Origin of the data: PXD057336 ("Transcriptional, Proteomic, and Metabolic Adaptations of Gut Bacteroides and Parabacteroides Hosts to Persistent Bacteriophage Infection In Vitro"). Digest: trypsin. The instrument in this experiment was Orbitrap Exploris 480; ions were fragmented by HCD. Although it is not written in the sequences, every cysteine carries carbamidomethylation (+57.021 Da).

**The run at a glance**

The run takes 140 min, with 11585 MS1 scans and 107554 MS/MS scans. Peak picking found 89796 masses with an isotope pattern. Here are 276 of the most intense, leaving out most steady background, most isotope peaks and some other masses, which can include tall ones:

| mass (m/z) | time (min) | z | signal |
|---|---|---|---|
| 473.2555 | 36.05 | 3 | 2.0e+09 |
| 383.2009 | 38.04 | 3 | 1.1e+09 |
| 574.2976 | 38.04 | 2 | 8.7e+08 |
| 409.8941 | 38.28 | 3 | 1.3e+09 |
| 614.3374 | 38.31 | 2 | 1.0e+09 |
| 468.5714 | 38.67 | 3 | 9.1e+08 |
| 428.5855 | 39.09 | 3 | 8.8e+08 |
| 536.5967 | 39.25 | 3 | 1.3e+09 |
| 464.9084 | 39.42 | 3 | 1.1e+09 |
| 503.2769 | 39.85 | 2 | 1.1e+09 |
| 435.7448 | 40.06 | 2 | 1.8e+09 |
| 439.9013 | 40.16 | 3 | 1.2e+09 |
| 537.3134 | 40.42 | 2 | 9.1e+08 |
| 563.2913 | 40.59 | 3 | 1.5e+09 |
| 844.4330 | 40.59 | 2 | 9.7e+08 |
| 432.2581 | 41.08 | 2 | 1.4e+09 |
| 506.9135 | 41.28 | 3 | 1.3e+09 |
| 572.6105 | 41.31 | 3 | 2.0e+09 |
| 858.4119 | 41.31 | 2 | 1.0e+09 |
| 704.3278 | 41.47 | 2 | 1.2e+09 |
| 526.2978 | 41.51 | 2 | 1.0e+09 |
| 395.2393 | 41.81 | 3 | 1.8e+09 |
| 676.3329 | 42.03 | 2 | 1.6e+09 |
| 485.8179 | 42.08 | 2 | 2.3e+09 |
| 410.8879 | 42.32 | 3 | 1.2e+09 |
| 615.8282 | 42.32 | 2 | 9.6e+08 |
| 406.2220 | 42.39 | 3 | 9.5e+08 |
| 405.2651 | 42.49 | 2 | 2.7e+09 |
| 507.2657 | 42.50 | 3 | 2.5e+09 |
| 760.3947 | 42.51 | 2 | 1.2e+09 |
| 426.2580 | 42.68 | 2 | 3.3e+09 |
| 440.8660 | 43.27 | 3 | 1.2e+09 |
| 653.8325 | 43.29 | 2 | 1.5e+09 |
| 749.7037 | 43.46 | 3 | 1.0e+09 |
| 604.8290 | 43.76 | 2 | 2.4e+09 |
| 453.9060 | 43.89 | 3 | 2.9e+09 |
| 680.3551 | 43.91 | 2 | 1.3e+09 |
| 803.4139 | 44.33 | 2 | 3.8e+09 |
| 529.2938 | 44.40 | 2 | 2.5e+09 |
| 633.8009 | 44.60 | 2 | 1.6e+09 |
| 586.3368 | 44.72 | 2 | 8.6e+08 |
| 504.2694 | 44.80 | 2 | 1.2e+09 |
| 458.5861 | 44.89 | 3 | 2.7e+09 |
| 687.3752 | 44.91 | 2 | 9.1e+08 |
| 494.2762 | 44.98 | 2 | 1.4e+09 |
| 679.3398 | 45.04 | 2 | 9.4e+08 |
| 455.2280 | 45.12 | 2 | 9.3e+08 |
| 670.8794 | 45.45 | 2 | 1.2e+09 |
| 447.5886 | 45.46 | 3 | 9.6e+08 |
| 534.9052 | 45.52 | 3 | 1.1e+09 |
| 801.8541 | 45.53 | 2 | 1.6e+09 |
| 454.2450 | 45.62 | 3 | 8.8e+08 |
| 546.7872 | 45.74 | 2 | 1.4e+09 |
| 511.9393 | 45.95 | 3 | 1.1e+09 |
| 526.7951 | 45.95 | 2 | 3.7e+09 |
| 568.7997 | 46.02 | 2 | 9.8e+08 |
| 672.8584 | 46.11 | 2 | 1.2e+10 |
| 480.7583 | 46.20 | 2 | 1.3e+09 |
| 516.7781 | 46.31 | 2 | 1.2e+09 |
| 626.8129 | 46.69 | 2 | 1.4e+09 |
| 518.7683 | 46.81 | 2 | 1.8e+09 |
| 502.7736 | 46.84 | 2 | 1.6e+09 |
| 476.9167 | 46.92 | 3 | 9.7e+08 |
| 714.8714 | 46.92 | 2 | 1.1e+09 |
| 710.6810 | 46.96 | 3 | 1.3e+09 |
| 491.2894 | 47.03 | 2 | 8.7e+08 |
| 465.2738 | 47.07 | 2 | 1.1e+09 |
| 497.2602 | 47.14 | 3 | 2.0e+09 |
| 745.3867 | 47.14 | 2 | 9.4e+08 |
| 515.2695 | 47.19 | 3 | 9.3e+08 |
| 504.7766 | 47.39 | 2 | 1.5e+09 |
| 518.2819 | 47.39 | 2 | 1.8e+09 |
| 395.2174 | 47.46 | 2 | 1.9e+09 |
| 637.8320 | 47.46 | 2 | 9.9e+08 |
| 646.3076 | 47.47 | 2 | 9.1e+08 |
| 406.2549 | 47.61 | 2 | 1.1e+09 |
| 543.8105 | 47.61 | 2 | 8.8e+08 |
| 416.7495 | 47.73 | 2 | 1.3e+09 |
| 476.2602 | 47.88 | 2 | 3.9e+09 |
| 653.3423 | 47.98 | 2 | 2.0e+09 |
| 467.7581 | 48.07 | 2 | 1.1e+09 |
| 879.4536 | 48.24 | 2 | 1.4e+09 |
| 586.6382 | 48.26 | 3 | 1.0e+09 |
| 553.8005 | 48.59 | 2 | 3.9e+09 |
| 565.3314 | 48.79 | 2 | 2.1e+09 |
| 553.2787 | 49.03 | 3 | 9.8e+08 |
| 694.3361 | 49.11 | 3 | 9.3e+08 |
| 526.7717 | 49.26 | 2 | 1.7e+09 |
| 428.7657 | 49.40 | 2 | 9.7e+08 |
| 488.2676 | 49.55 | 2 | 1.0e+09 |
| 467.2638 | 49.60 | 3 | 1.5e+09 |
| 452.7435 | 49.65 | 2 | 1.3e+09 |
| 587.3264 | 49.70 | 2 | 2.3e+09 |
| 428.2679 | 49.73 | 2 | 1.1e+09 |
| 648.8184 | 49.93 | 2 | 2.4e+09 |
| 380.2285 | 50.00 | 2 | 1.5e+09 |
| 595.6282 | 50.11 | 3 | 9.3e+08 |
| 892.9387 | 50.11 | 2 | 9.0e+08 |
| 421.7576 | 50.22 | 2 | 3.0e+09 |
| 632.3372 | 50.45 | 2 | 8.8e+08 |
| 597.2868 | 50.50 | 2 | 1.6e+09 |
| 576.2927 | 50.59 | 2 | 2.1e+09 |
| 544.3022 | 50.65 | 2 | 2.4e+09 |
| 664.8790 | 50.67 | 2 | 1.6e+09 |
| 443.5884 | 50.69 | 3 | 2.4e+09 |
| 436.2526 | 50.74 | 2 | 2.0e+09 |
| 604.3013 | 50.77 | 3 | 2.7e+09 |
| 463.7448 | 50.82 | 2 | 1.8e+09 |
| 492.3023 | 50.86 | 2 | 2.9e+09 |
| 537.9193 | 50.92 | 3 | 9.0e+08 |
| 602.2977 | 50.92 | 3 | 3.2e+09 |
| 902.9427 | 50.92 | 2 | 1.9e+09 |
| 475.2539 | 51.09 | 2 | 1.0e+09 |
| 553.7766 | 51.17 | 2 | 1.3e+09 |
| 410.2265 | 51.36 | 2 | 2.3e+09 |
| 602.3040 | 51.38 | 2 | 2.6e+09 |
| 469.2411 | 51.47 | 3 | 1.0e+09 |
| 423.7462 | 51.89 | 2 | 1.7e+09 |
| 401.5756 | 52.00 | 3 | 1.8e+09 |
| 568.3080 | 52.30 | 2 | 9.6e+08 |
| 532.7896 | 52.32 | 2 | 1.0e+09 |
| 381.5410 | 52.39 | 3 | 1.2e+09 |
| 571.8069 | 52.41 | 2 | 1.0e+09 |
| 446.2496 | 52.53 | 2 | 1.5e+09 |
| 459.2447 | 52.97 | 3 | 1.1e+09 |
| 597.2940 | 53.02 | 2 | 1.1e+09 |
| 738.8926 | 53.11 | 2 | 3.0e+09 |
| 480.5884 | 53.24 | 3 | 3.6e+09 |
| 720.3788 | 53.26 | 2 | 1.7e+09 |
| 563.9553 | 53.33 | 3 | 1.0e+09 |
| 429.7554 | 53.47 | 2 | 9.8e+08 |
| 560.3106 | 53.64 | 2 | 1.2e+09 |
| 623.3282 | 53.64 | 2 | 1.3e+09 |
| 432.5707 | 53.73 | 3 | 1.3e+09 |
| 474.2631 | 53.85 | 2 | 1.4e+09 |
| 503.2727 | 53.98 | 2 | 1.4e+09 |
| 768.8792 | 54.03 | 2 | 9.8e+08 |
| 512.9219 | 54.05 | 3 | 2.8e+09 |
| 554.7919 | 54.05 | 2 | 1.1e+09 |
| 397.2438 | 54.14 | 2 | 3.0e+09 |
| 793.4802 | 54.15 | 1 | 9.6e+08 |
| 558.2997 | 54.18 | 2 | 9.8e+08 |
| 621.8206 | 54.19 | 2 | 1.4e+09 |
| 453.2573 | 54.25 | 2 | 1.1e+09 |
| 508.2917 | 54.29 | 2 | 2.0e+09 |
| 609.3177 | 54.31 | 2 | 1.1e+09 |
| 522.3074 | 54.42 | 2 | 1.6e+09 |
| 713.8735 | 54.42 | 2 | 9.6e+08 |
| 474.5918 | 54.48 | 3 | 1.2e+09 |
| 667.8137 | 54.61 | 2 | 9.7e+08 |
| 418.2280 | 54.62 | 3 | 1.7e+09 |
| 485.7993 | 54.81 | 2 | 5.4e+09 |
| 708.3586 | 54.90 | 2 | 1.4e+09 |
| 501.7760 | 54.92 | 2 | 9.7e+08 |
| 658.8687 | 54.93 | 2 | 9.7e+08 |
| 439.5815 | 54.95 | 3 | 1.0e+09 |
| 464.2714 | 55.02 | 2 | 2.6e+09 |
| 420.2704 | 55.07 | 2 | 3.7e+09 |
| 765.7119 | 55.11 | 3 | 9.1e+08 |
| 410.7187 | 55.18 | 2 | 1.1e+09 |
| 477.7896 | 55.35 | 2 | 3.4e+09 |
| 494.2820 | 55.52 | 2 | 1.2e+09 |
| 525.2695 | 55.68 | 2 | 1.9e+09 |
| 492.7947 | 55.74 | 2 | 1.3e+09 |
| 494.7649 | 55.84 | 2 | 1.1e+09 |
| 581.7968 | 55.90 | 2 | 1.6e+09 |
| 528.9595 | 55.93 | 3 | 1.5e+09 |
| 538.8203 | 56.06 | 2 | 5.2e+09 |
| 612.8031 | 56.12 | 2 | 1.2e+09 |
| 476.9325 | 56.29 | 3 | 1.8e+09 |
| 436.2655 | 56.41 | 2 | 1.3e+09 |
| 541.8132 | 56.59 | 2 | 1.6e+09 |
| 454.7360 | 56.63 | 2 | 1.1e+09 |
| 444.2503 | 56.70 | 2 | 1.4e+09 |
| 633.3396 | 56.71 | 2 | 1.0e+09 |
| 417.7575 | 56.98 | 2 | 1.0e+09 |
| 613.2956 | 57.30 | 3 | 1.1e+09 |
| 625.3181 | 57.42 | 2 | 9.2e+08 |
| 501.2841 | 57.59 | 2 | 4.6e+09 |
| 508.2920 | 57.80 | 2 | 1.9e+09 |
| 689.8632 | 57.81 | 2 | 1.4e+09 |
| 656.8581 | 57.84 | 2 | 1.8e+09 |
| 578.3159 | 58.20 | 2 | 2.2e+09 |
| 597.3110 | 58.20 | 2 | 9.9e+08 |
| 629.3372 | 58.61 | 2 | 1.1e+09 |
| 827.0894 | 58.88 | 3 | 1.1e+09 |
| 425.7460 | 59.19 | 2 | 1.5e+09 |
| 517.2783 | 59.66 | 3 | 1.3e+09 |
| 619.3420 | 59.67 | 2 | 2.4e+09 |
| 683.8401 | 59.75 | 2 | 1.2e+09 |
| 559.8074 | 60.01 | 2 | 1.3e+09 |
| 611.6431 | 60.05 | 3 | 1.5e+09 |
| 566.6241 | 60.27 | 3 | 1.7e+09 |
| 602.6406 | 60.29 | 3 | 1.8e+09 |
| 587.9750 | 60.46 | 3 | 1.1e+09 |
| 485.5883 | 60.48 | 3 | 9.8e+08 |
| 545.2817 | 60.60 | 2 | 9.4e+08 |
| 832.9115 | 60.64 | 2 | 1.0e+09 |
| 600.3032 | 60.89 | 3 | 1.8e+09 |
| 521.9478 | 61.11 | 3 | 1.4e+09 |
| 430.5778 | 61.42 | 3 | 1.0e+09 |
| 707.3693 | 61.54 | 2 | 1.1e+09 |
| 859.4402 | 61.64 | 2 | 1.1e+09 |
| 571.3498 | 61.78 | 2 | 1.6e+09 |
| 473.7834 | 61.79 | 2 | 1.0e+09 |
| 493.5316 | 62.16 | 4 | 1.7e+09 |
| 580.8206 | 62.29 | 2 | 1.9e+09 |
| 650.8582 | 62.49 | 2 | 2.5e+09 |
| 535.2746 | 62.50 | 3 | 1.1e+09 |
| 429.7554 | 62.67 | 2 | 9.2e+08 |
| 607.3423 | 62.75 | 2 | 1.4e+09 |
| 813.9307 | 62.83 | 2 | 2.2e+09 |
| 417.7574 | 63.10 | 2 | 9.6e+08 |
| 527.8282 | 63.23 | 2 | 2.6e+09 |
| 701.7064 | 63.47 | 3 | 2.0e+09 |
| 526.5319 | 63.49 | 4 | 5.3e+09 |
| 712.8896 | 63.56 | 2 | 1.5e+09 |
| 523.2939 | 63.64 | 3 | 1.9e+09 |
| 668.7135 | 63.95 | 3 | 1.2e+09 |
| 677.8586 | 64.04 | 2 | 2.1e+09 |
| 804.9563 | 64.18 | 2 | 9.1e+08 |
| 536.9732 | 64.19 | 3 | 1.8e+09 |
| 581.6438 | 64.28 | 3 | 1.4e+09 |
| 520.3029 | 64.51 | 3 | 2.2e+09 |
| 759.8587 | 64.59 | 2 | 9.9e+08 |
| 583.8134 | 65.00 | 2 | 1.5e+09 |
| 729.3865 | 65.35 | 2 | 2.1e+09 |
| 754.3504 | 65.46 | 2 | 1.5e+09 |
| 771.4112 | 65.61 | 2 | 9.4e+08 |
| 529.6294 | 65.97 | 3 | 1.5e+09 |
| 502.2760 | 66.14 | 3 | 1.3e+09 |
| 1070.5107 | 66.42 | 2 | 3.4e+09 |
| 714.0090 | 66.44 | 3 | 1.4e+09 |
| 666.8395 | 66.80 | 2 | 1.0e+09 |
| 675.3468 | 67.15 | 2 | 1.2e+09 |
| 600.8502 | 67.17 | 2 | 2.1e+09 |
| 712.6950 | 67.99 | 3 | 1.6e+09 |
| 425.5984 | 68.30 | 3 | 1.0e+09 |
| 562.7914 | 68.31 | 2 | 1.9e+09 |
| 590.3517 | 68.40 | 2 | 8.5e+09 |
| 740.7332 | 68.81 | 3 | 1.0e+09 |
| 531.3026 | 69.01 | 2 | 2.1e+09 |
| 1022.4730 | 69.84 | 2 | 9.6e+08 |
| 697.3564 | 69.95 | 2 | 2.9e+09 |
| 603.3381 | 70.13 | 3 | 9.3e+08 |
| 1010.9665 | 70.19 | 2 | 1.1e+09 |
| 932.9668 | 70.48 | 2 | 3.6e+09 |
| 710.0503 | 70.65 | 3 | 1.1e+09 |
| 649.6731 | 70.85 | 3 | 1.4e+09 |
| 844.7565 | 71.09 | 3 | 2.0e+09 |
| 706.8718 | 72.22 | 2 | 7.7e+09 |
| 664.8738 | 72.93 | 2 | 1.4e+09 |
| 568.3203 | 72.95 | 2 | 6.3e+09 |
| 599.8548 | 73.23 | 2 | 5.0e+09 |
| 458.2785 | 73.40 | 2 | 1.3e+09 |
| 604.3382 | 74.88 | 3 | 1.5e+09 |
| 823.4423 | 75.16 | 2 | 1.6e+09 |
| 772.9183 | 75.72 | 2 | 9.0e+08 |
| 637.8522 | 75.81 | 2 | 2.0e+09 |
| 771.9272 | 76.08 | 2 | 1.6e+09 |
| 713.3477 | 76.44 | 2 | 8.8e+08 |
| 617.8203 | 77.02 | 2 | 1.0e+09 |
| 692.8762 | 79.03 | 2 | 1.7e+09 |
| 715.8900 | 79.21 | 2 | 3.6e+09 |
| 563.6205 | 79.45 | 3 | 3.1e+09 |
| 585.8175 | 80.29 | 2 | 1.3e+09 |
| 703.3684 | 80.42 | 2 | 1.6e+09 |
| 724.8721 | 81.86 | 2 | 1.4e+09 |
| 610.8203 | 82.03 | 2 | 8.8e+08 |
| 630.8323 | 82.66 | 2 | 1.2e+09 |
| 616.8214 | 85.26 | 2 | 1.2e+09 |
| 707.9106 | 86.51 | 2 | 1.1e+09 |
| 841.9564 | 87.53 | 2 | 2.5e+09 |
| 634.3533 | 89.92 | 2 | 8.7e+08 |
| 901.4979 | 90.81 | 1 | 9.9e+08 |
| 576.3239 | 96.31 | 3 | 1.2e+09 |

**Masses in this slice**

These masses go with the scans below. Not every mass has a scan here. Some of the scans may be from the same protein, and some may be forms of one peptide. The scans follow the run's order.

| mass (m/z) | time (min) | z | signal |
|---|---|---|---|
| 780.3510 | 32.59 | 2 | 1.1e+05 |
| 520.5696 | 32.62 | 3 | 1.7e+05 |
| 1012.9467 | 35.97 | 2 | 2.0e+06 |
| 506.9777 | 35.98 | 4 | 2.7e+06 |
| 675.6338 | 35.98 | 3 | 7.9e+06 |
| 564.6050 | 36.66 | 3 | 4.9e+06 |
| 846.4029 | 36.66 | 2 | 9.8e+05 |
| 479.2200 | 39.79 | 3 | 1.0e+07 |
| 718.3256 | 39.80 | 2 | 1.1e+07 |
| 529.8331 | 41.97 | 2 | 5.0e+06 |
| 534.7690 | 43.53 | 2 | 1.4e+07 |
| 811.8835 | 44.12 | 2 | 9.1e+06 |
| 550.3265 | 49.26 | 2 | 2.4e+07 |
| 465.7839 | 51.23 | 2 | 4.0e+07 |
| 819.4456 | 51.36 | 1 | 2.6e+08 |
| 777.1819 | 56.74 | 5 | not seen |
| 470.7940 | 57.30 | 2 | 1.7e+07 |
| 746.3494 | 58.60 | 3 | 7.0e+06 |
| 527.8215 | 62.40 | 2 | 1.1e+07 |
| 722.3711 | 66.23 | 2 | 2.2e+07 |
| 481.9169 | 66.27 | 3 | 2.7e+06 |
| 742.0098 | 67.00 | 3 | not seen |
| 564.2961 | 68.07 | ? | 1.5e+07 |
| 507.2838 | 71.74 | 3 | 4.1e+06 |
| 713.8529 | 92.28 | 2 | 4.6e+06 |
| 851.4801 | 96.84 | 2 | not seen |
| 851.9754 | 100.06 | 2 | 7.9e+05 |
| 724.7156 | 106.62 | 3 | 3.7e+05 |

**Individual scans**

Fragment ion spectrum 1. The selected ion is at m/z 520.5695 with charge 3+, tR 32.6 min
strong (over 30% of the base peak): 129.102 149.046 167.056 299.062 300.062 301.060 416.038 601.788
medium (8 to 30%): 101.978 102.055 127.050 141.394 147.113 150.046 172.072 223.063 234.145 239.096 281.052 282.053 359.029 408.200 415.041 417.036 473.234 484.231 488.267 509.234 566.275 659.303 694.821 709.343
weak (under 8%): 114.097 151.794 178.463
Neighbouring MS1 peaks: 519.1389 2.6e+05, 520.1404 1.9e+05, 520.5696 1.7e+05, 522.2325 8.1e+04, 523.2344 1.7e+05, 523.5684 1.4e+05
First choice: GNADAGEHVSSSVDSK
How sure: 0.99
Peaks accounted for:
- 102.055: imm E
- 129.102: y1-H2O
- 147.113: y1
- 172.072: b2
- 234.145: y2
- 473.234: y9++
- 566.275: y11++
- 601.788: y12++
- 659.303: y13++
- 694.821: y14++
- 709.343: y7

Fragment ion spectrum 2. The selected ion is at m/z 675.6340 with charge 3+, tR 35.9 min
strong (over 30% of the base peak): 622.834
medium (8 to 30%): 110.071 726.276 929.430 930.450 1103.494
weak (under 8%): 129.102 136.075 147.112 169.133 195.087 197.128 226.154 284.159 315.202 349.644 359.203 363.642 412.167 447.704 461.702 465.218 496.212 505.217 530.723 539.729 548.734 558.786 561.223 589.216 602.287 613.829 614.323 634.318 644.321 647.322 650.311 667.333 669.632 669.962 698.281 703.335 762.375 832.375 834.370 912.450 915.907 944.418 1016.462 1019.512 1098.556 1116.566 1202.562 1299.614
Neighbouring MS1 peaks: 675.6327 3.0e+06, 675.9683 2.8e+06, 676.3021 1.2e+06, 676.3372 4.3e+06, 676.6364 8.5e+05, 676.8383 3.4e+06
First choice: HGYACHPVSSPETNESPR
How sure: 0.99
Peaks accounted for:
- 110.071: imm H
- 136.075: imm Y
- 169.133: internal PV-CO
- 195.087: b2
- 197.128: internal PV
- 284.159: internal PVS
- 359.203: y3
- 363.642: b6++
- 412.167: b7++
- 461.702: b8++
- 465.218: y8++
- 496.212: b9-H2O++
- 505.217: b9++
- 539.729: b10-H2O++
- 548.734: b10++
- 561.223: a5
- 589.216: b5
- 602.287: y5
- 650.311: y12++
- 669.632: parent-H2O+++
- 669.962: parent-NH3+++
- 698.281: a6
- 703.335: y6
- 726.276: b6
- 832.375: y7
- 834.370: y15++
- 915.907: y16++
- 929.430: y8
- 944.418: y17++
- 1016.462: y9
- 1103.494: y10
- 1202.562: y11
- 1299.614: y12

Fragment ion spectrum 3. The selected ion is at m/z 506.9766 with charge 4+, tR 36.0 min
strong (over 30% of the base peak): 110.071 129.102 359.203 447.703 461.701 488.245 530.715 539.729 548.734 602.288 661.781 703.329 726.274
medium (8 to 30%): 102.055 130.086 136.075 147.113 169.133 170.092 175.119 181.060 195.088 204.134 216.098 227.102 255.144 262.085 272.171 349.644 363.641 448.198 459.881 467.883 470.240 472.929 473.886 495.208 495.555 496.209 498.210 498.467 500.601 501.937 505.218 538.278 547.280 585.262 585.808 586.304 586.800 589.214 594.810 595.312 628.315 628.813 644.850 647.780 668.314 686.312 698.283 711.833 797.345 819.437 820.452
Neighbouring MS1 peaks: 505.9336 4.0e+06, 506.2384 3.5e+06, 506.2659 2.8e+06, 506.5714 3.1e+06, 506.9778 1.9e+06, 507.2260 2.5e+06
Same neutral mass as scan 2, at another charge and at about the same time. The peaks in common include scan 2's b6, b6++, b8++, b9++, b10++, y3, y5 and y6.
First choice: HGYACHPVSSPETNESPR
How sure: 0.99
Peaks accounted for:
- 102.055: imm E
- 110.071: imm H
- 136.075: imm Y
- 175.119: y1
- 195.088: b2
- 216.098: internal TN
- 227.102: internal PE
- 255.144: y2-NH3
- 272.171: y2
- 359.203: y3
- 363.641: b6++
- 461.701: b8++
- 470.240: y4-H2O
- 488.245: y4
- 496.209: b9-H2O++
- 505.218: b9++
- 539.729: b10-H2O++
- 548.734: b10++
- 585.262: y5-NH3
- 589.214: b5
- 602.288: y5
- 661.781: b12++
- 686.312: y6-NH3
- 698.283: a6
- 703.329: y6
- 726.274: b6

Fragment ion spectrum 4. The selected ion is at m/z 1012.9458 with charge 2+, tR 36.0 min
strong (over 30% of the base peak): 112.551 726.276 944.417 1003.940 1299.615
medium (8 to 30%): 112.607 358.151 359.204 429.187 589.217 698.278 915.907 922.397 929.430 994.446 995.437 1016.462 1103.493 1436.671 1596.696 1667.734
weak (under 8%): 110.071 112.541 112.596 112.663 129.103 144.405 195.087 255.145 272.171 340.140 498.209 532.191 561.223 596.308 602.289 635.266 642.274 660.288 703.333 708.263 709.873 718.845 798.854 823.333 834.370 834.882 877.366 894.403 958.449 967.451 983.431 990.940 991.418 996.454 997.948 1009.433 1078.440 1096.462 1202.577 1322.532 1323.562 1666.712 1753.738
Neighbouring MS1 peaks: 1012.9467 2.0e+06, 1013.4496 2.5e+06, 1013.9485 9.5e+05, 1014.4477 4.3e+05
The same neutral mass as scan 3, in a different charge state and at about the same time. The peaks in common include that scan's b2, b5, b6, y2, y3, y5 and y6.
First choice: HGYACHPVSSPETNESPR
How sure: 0.99
Peaks accounted for:
- 110.071: imm H
- 195.087: b2
- 255.145: y2-NH3
- 272.171: y2
- 340.140: b3-H2O
- 358.151: b3
- 359.204: y3
- 429.187: b4
- 561.223: a5
- 589.217: b5
- 602.289: y5
- 698.278: a6
- 703.333: y6
- 708.263: b6-H2O
- 718.845: y13++
- 726.276: b6
- 798.854: y14++
- 823.333: b7
- 834.370: y15++
- 877.366: b16++
- 894.403: a8
- 915.907: y16++
- 922.397: b8
- 929.430: y8
- 944.417: y17++
- 991.418: b9-H2O
- 1003.940: parent-H2O++
- 1009.433: b9
- 1016.462: y9
- 1078.440: b10-H2O
- 1096.462: b10
- 1103.493: y10
- 1202.577: y11
- 1299.615: y12
- 1436.671: y13
- 1596.696: y14
- 1667.734: y15
- 1753.738: b16

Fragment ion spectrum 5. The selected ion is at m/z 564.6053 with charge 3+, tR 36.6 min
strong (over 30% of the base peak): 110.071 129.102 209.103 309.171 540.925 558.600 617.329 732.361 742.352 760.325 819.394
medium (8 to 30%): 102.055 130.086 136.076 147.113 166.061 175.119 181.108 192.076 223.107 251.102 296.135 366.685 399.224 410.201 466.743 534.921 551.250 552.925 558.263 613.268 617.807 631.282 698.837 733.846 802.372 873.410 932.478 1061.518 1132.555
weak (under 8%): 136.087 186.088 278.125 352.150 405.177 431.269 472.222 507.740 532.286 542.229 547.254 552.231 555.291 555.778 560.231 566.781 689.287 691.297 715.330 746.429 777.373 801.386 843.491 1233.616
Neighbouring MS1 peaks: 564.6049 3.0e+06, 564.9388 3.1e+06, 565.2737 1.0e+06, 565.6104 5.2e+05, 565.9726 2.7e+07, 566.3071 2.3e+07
First choice: AHSYTAELSDGERQK
How sure: 0.99
Peaks accounted for:
- 102.055: imm E
- 110.071: imm H
- 129.102: y1-H2O
- 130.086: y1-NH3
- 136.076: imm Y
- 147.113: y1
- 181.108: a2
- 209.103: b2
- 223.107: internal SY-CO
- 251.102: internal SY
- 278.125: b3-H2O
- 296.135: b3
- 309.171: y5++
- 352.150: internal SYT
- 366.685: y6++
- 410.201: y7++
- 431.269: y3
- 466.743: y8++
- 540.925: y14+++
- 542.229: b5-H2O
- 558.600: parent-H2O+++
- 566.781: y10++
- 613.268: b6-H2O
- 631.282: b6
- 698.837: y12++
- 715.330: y6-NH3
- 732.361: y6
- 733.846: y13-NH3++
- 742.352: y13++
- 760.325: b7
- 801.386: y7-H2O
- 802.372: y7-NH3
- 819.394: y7
- 873.410: b8
- 932.478: y8
- 1061.518: y9
- 1132.555: y10
- 1233.616: y11

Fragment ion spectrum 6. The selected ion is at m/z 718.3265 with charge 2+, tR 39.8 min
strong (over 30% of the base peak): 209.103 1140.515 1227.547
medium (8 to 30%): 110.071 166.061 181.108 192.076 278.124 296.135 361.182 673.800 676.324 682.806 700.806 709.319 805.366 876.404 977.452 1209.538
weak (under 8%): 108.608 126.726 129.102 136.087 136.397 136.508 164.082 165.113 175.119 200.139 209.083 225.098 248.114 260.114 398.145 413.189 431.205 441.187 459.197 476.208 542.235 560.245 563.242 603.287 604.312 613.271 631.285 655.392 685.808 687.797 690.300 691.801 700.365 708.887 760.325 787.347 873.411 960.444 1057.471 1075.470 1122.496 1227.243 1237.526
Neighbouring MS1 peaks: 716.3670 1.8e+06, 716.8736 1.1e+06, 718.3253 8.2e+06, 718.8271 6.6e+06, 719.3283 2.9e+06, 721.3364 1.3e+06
Relative to scan 5, the neutral mass is about 256.16 Da lighter. The peaks in common include that scan's b2, b3, b6, b7 and b8. Shifted by that mass: that scan's y3 to 175.119 (y1 here), y6 to 476.208 (y4 here), y7 to 563.242 (y5 here), y8 to 676.324 (y6 here), y9 to 805.366 (y7 here).
First choice: AHSYTAELSDGER
How sure: 0.99
Peaks accounted for:
- 110.071: imm H
- 175.119: y1
- 181.108: a2
- 209.103: b2
- 225.098: internal HS
- 278.124: b3-H2O
- 296.135: b3
- 361.182: y3
- 431.205: a4
- 441.187: b4-H2O
- 459.197: b4
- 476.208: y4
- 542.235: b5-H2O
- 560.245: b5
- 563.242: y5
- 603.287: a6
- 613.271: b6-H2O
- 631.285: b6
- 673.800: y12-H2O++
- 676.324: y6
- 682.806: y12++
- 709.319: parent-H2O++
- 760.325: b7
- 805.366: y7
- 873.411: b8
- 876.404: y8
- 960.444: b9
- 977.452: y9
- 1075.470: b10
- 1122.496: y10-H2O
- 1140.515: y10
- 1209.538: y11-H2O
- 1227.547: y11

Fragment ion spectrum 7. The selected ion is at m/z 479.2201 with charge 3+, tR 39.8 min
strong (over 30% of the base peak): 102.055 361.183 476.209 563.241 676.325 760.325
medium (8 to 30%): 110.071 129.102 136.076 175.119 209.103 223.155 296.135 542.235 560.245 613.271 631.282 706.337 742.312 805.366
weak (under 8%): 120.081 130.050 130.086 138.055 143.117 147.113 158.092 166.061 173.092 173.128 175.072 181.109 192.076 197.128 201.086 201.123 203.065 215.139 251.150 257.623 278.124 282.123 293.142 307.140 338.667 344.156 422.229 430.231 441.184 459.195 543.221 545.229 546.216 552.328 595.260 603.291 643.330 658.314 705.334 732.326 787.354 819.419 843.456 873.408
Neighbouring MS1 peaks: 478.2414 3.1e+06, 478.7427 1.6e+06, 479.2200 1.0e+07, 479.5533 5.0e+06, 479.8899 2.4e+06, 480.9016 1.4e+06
Same neutral mass as scan 6, in a different charge state and at about the same time. The peaks in common include that scan's b7, b8, y1, y3, y4, y5, y6 and y7.
First choice: AHSYTAELSDGER
How sure: 0.99
Peaks accounted for:
- 102.055: imm E
- 110.071: imm H
- 136.076: imm Y
- 158.092: y1-NH3
- 173.092: internal TA
- 173.128: internal LS-CO
- 175.072: internal SD-CO
- 175.119: y1
- 181.109: a2
- 201.086: internal AE
- 201.123: internal LS
- 203.065: internal SD
- 209.103: b2
- 278.124: b3-H2O
- 282.123: y5++
- 296.135: b3
- 307.140: b6-H2O++
- 338.667: y6++
- 344.156: y3-NH3
- 361.183: y3
- 441.184: b4-H2O
- 459.195: b4
- 476.209: y4
- 542.235: b5-H2O
- 545.229: y5-H2O
- 546.216: y5-NH3
- 560.245: b5
- 563.241: y5
- 603.291: a6
- 613.271: b6-H2O
- 631.282: b6
- 658.314: y6-H2O
- 676.325: y6
- 732.326: a7
- 742.312: b7-H2O
- 760.325: b7
- 787.354: y7-H2O
- 805.366: y7
- 873.408: b8

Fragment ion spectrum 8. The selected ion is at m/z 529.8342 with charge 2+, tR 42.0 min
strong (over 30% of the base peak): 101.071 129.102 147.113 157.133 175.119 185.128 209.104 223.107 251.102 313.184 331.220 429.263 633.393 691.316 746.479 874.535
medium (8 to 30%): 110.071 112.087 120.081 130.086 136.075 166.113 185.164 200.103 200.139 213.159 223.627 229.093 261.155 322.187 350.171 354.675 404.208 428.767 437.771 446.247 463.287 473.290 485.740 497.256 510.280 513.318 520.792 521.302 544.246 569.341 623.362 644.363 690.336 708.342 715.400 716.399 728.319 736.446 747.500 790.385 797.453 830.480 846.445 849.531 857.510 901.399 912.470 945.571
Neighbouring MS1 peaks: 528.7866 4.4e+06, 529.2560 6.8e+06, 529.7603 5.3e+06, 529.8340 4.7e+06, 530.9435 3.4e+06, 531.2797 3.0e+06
First choice: LAQLGLTSKK
How sure: 0.99
Peaks accounted for:
- 101.071: imm Q
- 129.102: y1-H2O
- 130.086: y1-NH3
- 147.113: y1
- 157.133: a2
- 185.128: b2
- 313.184: b3
- 428.767: y8-H2O++
- 437.771: y8++
- 463.287: y4
- 473.290: y9++
- 633.393: y6
- 746.479: y7
- 857.510: y8-NH3
- 874.535: y8
- 945.571: y9
Likely interfering peptide: AHLILPTHR (2+), giving y1 175.119, b2 209.104, b3 322.187, y4 510.280, y5 623.362, y6 736.446, y7 849.531

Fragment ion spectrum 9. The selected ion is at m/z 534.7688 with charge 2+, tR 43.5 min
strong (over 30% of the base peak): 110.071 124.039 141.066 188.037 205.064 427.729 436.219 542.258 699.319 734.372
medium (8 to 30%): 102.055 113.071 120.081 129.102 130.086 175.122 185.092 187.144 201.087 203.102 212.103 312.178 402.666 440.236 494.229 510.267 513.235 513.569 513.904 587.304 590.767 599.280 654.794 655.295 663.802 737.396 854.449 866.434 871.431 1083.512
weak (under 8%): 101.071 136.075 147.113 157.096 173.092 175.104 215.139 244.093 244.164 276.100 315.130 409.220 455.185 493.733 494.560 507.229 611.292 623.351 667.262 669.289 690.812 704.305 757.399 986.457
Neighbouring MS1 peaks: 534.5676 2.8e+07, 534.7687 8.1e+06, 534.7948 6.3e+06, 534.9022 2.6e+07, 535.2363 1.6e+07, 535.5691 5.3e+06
First choice: TTENLTAYR
How sure: 0.90
Peaks accounted for:
- 102.055: imm E
- 136.075: imm Y
- 175.104: a2
- 175.122: y1
- 185.092: b2-H2O
- 203.102: b2
- 312.178: y5++
- 409.220: y3
- 510.267: y4
- 623.351: y5
- 737.396: y6
- 866.434: y7
Likely interfering peptide: GM(+15.99)AENPDHFFQHR (3+), giving b2 205.064, b3 276.100, y3 440.236, y4 587.304, y5 734.372, y6 871.431, y7 986.457, y8 1083.512

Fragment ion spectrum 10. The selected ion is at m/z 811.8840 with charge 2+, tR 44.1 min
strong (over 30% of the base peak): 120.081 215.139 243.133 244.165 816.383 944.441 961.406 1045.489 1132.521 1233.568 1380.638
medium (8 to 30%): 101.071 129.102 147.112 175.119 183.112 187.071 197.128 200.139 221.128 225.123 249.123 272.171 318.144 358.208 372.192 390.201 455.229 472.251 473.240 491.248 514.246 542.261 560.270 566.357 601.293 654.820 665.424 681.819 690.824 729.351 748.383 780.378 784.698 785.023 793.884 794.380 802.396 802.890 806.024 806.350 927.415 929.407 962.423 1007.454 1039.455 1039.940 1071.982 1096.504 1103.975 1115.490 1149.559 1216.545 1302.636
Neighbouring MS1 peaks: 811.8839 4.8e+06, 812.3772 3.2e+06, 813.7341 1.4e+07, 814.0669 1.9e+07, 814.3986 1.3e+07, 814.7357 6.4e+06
First choice: EIFTSTQSQENNPK
How sure: 0.99
Peaks accounted for:
- 101.071: imm Q
- 120.081: imm F
- 129.102: y1-H2O
- 147.112: y1
- 215.139: a2
- 221.128: internal FT-CO
- 225.123: b2-H2O
- 243.133: b2
- 244.165: y2
- 249.123: internal FT
- 358.208: y3
- 372.192: b3-H2O
- 390.201: b3
- 472.251: y4
- 473.240: b4-H2O
- 491.248: b4
- 514.246: y9-H2O++
- 560.270: b5-H2O
- 601.293: y5
- 681.819: y12-H2O++
- 690.824: y12++
- 729.351: y6
- 816.383: y7
- 927.415: y8-NH3
- 944.441: y8
- 1045.489: y9
- 1115.490: y10-NH3
- 1132.521: y10
- 1216.545: y11-NH3
- 1233.568: y11
- 1380.638: y12

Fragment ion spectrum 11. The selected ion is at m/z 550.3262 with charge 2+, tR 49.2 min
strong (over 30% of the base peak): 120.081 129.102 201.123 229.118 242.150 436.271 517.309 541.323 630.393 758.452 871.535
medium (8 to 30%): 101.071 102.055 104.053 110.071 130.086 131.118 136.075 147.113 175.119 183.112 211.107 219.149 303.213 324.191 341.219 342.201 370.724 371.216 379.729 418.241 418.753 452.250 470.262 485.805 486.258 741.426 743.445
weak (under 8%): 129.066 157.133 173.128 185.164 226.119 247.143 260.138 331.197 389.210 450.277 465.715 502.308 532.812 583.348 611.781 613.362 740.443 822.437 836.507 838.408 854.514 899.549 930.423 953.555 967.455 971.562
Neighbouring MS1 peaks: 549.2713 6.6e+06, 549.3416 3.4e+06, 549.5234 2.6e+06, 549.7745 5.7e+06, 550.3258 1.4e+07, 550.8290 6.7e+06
First choice: EVLQLVDRK
How sure: 0.99
Peaks accounted for:
- 101.071: imm Q
- 102.055: a1
- 129.102: y1-H2O
- 130.086: y1-NH3
- 147.113: y1
- 201.123: a2
- 211.107: b2-H2O
- 229.118: b2
- 242.150: internal LQ
- 303.213: y2
- 324.191: b3-H2O
- 341.219: internal VLQ
- 342.201: b3
- 370.724: y6-H2O++
- 371.216: y6-NH3++
- 379.729: y6++
- 418.241: y3
- 436.271: y7++
- 452.250: b4-H2O
- 470.262: b4
- 485.805: y8++
- 517.309: y4
- 541.323: parent-H2O++
- 583.348: b5
- 613.362: y5-NH3
- 630.393: y5
- 740.443: y6-H2O
- 741.426: y6-NH3
- 758.452: y6
- 854.514: y7-NH3
- 871.535: y7

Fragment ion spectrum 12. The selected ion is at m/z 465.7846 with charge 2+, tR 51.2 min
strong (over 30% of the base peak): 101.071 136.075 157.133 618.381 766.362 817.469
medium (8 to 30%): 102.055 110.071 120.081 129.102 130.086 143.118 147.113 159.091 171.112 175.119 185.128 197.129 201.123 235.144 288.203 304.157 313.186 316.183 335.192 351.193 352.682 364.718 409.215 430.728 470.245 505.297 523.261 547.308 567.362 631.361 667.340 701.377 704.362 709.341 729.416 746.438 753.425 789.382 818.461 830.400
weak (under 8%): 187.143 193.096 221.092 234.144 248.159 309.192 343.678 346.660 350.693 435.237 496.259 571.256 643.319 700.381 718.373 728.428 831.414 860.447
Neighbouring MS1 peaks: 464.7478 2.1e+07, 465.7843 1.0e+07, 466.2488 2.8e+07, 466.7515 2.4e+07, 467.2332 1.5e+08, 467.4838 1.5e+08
Compared with scan 8, this peptide measures about 128.10 Da lighter. The peaks in common include scan 8's b2, b3 and y1. Shifted by that mass: that scan's y4 to 335.192 (y3 here), y6 to 505.297 (y5 here), y7 to 618.381 (y6 here), y8 to 746.438 (y7 here), y9 to 817.469 (y8 here).
First choice: LAQLGLTSK
How sure: 0.99
Peaks accounted for:
- 101.071: imm Q
- 129.102: y1-H2O
- 130.086: y1-NH3
- 147.113: y1
- 157.133: a2
- 185.128: b2
- 234.144: y2
- 313.186: b3
- 335.192: y3
- 364.718: y7-H2O++
- 505.297: y5
- 618.381: y6
- 728.428: y7-H2O
- 729.416: y7-NH3
- 746.438: y7
- 817.469: y8
Likely interfering peptide: YGWNYAR (2+), giving y1 175.119, b2 221.092, y3 409.215, y4 523.261, y5 709.341, y6 766.362

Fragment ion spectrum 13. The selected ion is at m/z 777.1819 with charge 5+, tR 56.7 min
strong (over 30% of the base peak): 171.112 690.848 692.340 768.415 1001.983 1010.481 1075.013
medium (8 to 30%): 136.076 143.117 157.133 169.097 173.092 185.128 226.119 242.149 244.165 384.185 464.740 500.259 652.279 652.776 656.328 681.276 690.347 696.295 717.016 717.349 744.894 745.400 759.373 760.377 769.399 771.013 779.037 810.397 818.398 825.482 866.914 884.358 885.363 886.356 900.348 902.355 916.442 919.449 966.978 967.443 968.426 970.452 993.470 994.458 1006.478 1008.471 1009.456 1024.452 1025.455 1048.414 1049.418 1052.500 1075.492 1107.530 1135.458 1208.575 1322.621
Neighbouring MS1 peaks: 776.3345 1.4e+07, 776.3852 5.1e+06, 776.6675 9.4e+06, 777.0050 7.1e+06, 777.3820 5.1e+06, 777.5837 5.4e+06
First choice: unidentified

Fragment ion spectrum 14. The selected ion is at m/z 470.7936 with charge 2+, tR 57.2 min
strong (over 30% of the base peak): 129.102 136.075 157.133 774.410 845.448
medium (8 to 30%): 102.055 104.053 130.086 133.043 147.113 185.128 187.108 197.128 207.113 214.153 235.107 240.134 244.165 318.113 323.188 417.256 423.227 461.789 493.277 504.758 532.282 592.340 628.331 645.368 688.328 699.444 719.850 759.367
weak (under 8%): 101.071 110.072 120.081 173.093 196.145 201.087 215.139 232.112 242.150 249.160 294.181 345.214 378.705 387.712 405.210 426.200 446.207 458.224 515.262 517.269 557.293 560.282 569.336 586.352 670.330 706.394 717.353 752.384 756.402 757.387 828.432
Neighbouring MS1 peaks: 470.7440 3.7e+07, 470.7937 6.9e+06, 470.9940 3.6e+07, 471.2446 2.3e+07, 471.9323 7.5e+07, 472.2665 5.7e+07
First choice: QLLQITPK
How sure: 0.90
Peaks accounted for:
- 101.071: a1
- 129.102: y1-H2O
- 130.086: y1-NH3
- 147.113: y1
- 214.153: a2
- 242.150: b2
- 244.165: y2
- 345.214: y3
- 461.789: parent-H2O++
- 569.336: y5-NH3
- 586.352: y5
- 699.444: y6
Likely interfering peptide: AIEKADMLYAEIDRNK (4+), giving b2 185.128, y3 417.256, y4 532.282, b6 628.331, y5 645.368, b7 759.367, y6 774.410, y7 845.448

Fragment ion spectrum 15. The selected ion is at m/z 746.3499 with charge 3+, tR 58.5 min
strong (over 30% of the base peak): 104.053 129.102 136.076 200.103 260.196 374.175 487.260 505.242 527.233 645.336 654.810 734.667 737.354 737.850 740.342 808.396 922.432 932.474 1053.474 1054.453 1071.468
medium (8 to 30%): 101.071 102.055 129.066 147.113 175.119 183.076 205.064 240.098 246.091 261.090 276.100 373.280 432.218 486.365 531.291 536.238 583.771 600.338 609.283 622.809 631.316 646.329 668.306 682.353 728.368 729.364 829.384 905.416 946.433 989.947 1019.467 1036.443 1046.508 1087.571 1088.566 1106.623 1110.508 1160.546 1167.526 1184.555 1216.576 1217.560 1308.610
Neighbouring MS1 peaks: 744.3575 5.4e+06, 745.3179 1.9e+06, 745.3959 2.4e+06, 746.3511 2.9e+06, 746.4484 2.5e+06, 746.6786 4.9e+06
First choice: QALNREEDDLMNYNVQER
How sure: 0.99
Peaks accounted for:
- 101.071: a1
- 102.055: imm E
- 104.053: imm M
- 136.076: imm Y
- 175.119: y1
- 183.076: b2-NH3
- 200.103: b2
- 432.218: y3
- 505.242: internal YNVQ
- 531.291: y4
- 536.238: b9++
- 583.771: b10-H2O++
- 645.336: y5
- 740.342: parent-H2O+++
- 808.396: y6
- 905.416: y7-NH3
- 922.432: y7
- 1019.467: y16++
- 1036.443: y8-NH3
- 1053.474: y8
- 1054.453: b9-NH3
- 1071.468: b9
- 1167.526: b10-NH3
- 1184.555: b10

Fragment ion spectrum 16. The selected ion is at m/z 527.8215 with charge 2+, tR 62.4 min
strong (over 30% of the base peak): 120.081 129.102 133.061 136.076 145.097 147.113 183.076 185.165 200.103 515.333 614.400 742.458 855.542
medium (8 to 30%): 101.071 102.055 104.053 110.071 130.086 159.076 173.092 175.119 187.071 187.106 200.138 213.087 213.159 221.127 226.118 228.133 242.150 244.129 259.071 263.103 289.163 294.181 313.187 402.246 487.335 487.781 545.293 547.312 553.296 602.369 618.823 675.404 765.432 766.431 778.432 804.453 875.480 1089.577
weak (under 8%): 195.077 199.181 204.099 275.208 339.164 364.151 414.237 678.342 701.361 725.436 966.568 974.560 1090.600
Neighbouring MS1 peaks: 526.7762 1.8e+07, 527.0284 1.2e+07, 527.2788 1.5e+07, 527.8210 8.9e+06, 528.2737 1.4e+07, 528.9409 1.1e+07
First choice: AQLQVLLNR
How sure: 0.99
Peaks accounted for:
- 101.071: imm Q
- 175.119: y1
- 183.076: b2-NH3
- 200.103: b2
- 289.163: y2
- 313.187: b3
- 402.246: y3
- 515.333: y4
- 614.400: y5
- 725.436: y6-NH3
- 742.458: y6
- 855.542: y7
- 966.568: y8-NH3
Likely interfering peptide: TADKVADATFDVAEKADTLK (4+), giving y1 147.113, b2 173.092, y5 547.312, y6 675.404, y8 875.480, y10 1089.577

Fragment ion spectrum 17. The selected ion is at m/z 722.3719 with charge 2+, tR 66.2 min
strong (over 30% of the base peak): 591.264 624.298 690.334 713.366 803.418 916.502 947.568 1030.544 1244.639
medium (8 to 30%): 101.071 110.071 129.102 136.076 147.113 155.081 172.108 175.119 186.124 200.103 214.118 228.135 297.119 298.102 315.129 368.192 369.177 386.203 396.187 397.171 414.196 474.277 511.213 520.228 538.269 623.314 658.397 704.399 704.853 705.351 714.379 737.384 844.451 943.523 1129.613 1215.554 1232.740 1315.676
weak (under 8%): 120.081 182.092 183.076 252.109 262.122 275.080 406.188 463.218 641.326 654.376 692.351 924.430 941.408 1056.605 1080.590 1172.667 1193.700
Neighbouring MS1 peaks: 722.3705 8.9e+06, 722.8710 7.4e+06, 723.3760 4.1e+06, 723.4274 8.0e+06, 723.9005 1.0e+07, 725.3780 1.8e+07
First choice: QADVNLLVANACR
How sure: 0.99
Peaks accounted for:
- 101.071: a1
- 172.108: a2
- 175.119: y1
- 182.092: b2-H2O
- 183.076: b2-NH3
- 186.124: internal VN-CO
- 200.103: b2
- 214.118: internal VN
- 228.135: internal NL
- 297.119: b3-H2O
- 298.102: b3-NH3
- 315.129: b3
- 386.203: a4
- 396.187: b4-H2O
- 397.171: b4-NH3
- 406.188: y3
- 414.196: b4
- 511.213: b5-NH3
- 520.228: y4
- 591.264: y5
- 623.314: b6-H2O
- 624.298: b6-NH3
- 641.326: b6
- 690.334: y6
- 713.366: parent-H2O++
- 737.384: b7-NH3
- 803.418: y7
- 916.502: y8
- 1030.544: y9
- 1129.613: y10
- 1244.639: y11
- 1315.676: y12

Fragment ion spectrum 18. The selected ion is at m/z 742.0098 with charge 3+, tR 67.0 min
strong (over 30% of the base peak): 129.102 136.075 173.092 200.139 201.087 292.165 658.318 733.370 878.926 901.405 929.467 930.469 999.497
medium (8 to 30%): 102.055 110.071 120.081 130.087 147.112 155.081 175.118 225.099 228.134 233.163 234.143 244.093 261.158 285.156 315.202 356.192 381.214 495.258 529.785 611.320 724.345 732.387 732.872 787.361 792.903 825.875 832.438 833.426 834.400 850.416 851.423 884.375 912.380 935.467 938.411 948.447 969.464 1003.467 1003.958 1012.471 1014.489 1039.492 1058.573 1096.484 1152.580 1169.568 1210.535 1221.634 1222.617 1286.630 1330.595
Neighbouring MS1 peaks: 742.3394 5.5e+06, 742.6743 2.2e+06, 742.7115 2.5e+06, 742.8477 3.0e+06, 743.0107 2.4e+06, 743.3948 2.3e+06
First choice: AEENISHLSDNLNEYNFSK
How sure: 0.99
Peaks accounted for:
- 102.055: imm E
- 110.071: imm H
- 120.081: imm F
- 129.102: y1-H2O
- 130.087: y1-NH3
- 136.075: imm Y
- 147.112: y1
- 173.092: a2
- 201.087: b2
- 234.143: y2
- 381.214: y3
- 495.258: y4
- 658.318: y5
- 787.361: y6
- 825.875: y14-NH3++
- 884.375: y7-NH3
- 901.405: y7
- 1003.467: y17-H2O++
- 1003.958: y17-NH3++
- 1012.471: y17++
- 1014.489: y8
- 1096.484: b10
- 1210.535: b11
- 1330.595: y11

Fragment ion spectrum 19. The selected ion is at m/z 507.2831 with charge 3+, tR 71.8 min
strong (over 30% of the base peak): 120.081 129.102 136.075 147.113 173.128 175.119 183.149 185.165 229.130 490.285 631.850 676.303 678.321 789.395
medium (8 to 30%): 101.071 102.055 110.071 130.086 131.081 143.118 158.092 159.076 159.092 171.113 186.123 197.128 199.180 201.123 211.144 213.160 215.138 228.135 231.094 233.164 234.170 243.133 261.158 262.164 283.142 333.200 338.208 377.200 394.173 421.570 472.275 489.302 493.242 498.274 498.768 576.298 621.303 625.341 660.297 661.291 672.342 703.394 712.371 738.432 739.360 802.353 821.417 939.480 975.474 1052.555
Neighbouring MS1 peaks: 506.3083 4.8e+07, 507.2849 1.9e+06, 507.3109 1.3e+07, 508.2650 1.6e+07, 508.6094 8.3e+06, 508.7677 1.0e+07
First choice: TGVPILSLYEGKDK
How sure: 0.99
Peaks accounted for:
- 102.055: imm E
- 129.102: y1-H2O
- 130.086: y1-NH3
- 131.081: a2
- 136.075: imm Y
- 147.113: y1
- 159.076: b2
- 421.570: y11+++
- 576.298: y5
- 631.850: y11++
- 739.360: y6
- 939.480: y8
- 1052.555: y9

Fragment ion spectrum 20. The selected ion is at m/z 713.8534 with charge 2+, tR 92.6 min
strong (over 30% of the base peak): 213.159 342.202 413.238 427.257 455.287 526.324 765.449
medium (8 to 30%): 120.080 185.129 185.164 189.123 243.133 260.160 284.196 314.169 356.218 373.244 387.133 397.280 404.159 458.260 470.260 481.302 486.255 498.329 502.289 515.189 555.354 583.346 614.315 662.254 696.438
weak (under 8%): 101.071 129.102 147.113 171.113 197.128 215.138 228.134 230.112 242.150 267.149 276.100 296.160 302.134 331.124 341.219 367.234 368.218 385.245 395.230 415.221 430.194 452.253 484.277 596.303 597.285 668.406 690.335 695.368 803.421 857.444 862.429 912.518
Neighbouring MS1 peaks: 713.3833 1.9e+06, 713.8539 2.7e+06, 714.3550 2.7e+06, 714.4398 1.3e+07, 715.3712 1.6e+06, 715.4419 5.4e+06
First choice: (-17.03)-QADVNLLVANACR
How sure: 0.60
Peaks accounted for:
- 101.071: imm Q
- 614.315: y11-NH3++
- 690.335: y6
- 803.421: y7

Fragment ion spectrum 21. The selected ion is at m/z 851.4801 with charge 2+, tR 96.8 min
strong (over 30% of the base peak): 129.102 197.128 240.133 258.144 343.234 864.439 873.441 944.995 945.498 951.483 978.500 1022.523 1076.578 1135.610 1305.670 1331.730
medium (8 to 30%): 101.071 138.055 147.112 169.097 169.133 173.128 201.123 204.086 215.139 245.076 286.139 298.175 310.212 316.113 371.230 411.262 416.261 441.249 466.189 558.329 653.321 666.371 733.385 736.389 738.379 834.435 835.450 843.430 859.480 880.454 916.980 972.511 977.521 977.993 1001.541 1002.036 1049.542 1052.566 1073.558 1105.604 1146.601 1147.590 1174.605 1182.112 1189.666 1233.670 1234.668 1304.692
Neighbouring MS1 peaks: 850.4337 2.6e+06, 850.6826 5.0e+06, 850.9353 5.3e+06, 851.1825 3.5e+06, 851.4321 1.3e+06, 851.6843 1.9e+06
First choice: LSGLPVIAAFNGTSNLK
How sure: 0.99
Peaks accounted for:
- 129.102: y1-H2O
- 147.112: y1
- 173.128: a2
- 201.123: b2
- 240.133: b3-H2O
- 258.144: b3
- 310.212: internal LPV
- 343.234: a4
- 371.230: b4
- 666.371: y13++
- 733.385: y7
- 880.454: y8
- 951.483: y9
- 1022.523: y10
- 1135.610: y11
- 1234.668: y12
- 1331.730: y13

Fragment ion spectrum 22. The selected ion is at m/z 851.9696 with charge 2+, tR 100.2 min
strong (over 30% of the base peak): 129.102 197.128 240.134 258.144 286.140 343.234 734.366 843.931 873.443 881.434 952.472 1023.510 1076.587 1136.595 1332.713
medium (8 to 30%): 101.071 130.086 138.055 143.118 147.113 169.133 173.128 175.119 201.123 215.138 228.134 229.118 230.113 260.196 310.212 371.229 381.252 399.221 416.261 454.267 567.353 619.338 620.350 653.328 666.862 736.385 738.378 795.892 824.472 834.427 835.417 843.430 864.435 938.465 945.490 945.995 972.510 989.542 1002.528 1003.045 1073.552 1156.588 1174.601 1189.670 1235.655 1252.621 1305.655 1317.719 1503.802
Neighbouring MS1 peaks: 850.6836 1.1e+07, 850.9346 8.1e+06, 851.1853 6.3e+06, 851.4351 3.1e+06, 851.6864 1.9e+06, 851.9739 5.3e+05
Relative to scan 21, the neutral mass is about 0.98 Da heavier. Recurring here: that scan's b2, b3, b4 and y1. Shifted by that mass: scan 21's y7 to 734.366, y8 to 881.434, y9 to 952.472, y10 to 1023.510, y11 to 1136.595.
First choice: LSGLPVIAAFN(+0.98)GTSNLK
How sure: 0.99
Peaks accounted for:
- 129.102: y1-H2O
- 130.086: y1-NH3
- 147.113: y1
- 169.133: internal PV-CO
- 173.128: a2
- 197.128: internal PV
- 201.123: b2
- 228.134: internal NL
- 240.134: b3-H2O
- 258.144: b3
- 260.196: y2
- 310.212: internal LPV
- 343.234: a4
- 371.229: b4
- 567.353: b6
- 619.338: y6
- 666.862: y13++
- 734.366: y7
- 881.434: y8
- 952.472: y9
- 1023.510: y10
- 1136.595: y11
- 1235.655: y12
- 1332.713: y13

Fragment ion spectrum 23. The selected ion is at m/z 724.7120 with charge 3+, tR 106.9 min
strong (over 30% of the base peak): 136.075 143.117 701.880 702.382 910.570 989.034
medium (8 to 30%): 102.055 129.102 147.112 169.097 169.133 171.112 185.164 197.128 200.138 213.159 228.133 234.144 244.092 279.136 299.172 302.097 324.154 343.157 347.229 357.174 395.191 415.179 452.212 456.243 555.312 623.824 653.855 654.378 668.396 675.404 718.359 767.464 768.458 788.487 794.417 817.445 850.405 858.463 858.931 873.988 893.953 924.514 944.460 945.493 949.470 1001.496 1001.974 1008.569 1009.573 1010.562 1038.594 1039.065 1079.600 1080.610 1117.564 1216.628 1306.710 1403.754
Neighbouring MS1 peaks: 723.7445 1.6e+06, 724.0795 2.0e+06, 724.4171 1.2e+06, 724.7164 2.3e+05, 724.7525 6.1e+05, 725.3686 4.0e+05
First choice: unknown
Part of the spectrum fits: VIVNEIVPPEAGYINTIISK (3+), giving y1 147.112, b2 213.159, y2 234.144, y3 347.229, b5 555.312, b6 668.396, y6 675.404, b7 767.464, y7 788.487, y9 1008.569

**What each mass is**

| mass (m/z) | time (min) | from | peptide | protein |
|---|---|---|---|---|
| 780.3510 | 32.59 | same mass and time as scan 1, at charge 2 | GNADAGEHVSSSVDSK | DUF1343 domain-containing protein (A0A139KUN7) |
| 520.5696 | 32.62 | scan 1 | GNADAGEHVSSSVDSK | DUF1343 domain-containing protein (A0A139KUN7) |
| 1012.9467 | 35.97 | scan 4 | HGYACHPVSSPETNESPR | ABC transporter ATP-binding protein (A0AB37MAR4) |
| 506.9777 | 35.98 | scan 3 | HGYACHPVSSPETNESPR | ABC transporter ATP-binding protein (A0AB37MAR4) |
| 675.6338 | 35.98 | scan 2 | HGYACHPVSSPETNESPR | ABC transporter ATP-binding protein (A0AB37MAR4) |
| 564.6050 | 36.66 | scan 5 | AHSYTAELSDGERQK | ABC transporter ATP-binding protein (A0AB37MAR4) |
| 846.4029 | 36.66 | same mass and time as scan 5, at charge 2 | AHSYTAELSDGERQK | ABC transporter ATP-binding protein (A0AB37MAR4) |
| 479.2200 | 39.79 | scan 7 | AHSYTAELSDGER | ABC transporter ATP-binding protein (A0AB37MAR4) |
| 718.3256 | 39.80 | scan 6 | AHSYTAELSDGER | ABC transporter ATP-binding protein (A0AB37MAR4) |
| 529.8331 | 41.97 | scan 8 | LAQLGLTSKK | Chain length determinant protein (A0A3E4L0J0) |
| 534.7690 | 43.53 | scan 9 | TTENLTAYR | Chain length determinant protein (A0A3E4L0J0) |
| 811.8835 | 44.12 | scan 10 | EIFTSTQSQENNPK | Chain length determinant protein (A0A3E4L0J0) |
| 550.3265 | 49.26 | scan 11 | EVLQLVDRK | Chain length determinant protein (A0A3E4L0J0) |
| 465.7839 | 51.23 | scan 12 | LAQLGLTSK | Chain length determinant protein (A0A3E4L0J0) |
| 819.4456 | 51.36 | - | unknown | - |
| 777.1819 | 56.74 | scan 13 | unknown | - |
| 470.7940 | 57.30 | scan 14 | QLLQITPK | Chain length determinant protein (A0A3E4L0J0) |
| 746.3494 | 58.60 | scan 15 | QALNREEDDLMNYNVQER | Chain length determinant protein (A0A3E4L0J0) |
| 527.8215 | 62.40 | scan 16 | AQLQVLLNR | Chain length determinant protein (A0A3E4L0J0) |
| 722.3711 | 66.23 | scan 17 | QADVNLLVANACR | Chain length determinant protein (A0A3E4L0J0) |
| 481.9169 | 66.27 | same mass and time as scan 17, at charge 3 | QADVNLLVANACR | Chain length determinant protein (A0A3E4L0J0) |
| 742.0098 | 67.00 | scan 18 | AEENISHLSDNLNEYNFSK | Chain length determinant protein (A0A3E4L0J0) |
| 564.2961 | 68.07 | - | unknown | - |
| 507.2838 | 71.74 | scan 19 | TGVPILSLYEGKDK | DUF1343 domain-containing protein (A0A139KUN7) |
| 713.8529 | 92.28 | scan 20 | (-17.03)-QADVNLLVANACR (uncertain) | Chain length determinant protein (A0A3E4L0J0), if the peptide is right |
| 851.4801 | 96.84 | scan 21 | LSGLPVIAAFNGTSNLK | Chain length determinant protein (A0A3E4L0J0) |
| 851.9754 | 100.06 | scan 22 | LSGLPVIAAFN(+0.98)GTSNLK | Chain length determinant protein (A0A3E4L0J0) |
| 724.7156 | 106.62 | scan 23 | unknown | - |

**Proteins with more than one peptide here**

- Scans 1 and 19: 2 peptides of DUF1343 domain-containing protein (HMPREF2531_04540, A0A139KUN7, Bacteroides intestinalis). These scans cover residues 117-146 of its 424 residues.
- Scans 2, 3, 4, 5, 6 and 7: 3 peptides of ABC transporter ATP-binding protein (DWZ32_15400, A0AB37MAR4, Bacteroides intestinalis). These scans cover residues 139-153 and 287-304 of its 333 residues.
- Scans 8, 9, 10, 11, 12, 14, 15, 16, 17, 18, 21 and 22: 11 peptides of Chain length determinant protein (DWX27_05975, A0A3E4L0J0, Bacteroides intestinalis). These scans cover residues 114-130, 135-143, 232-249, 323-336, 347-365, 389-397, 508-524, 642-654 and 708-717 of its 721 residues. Scan 20 may belong here too.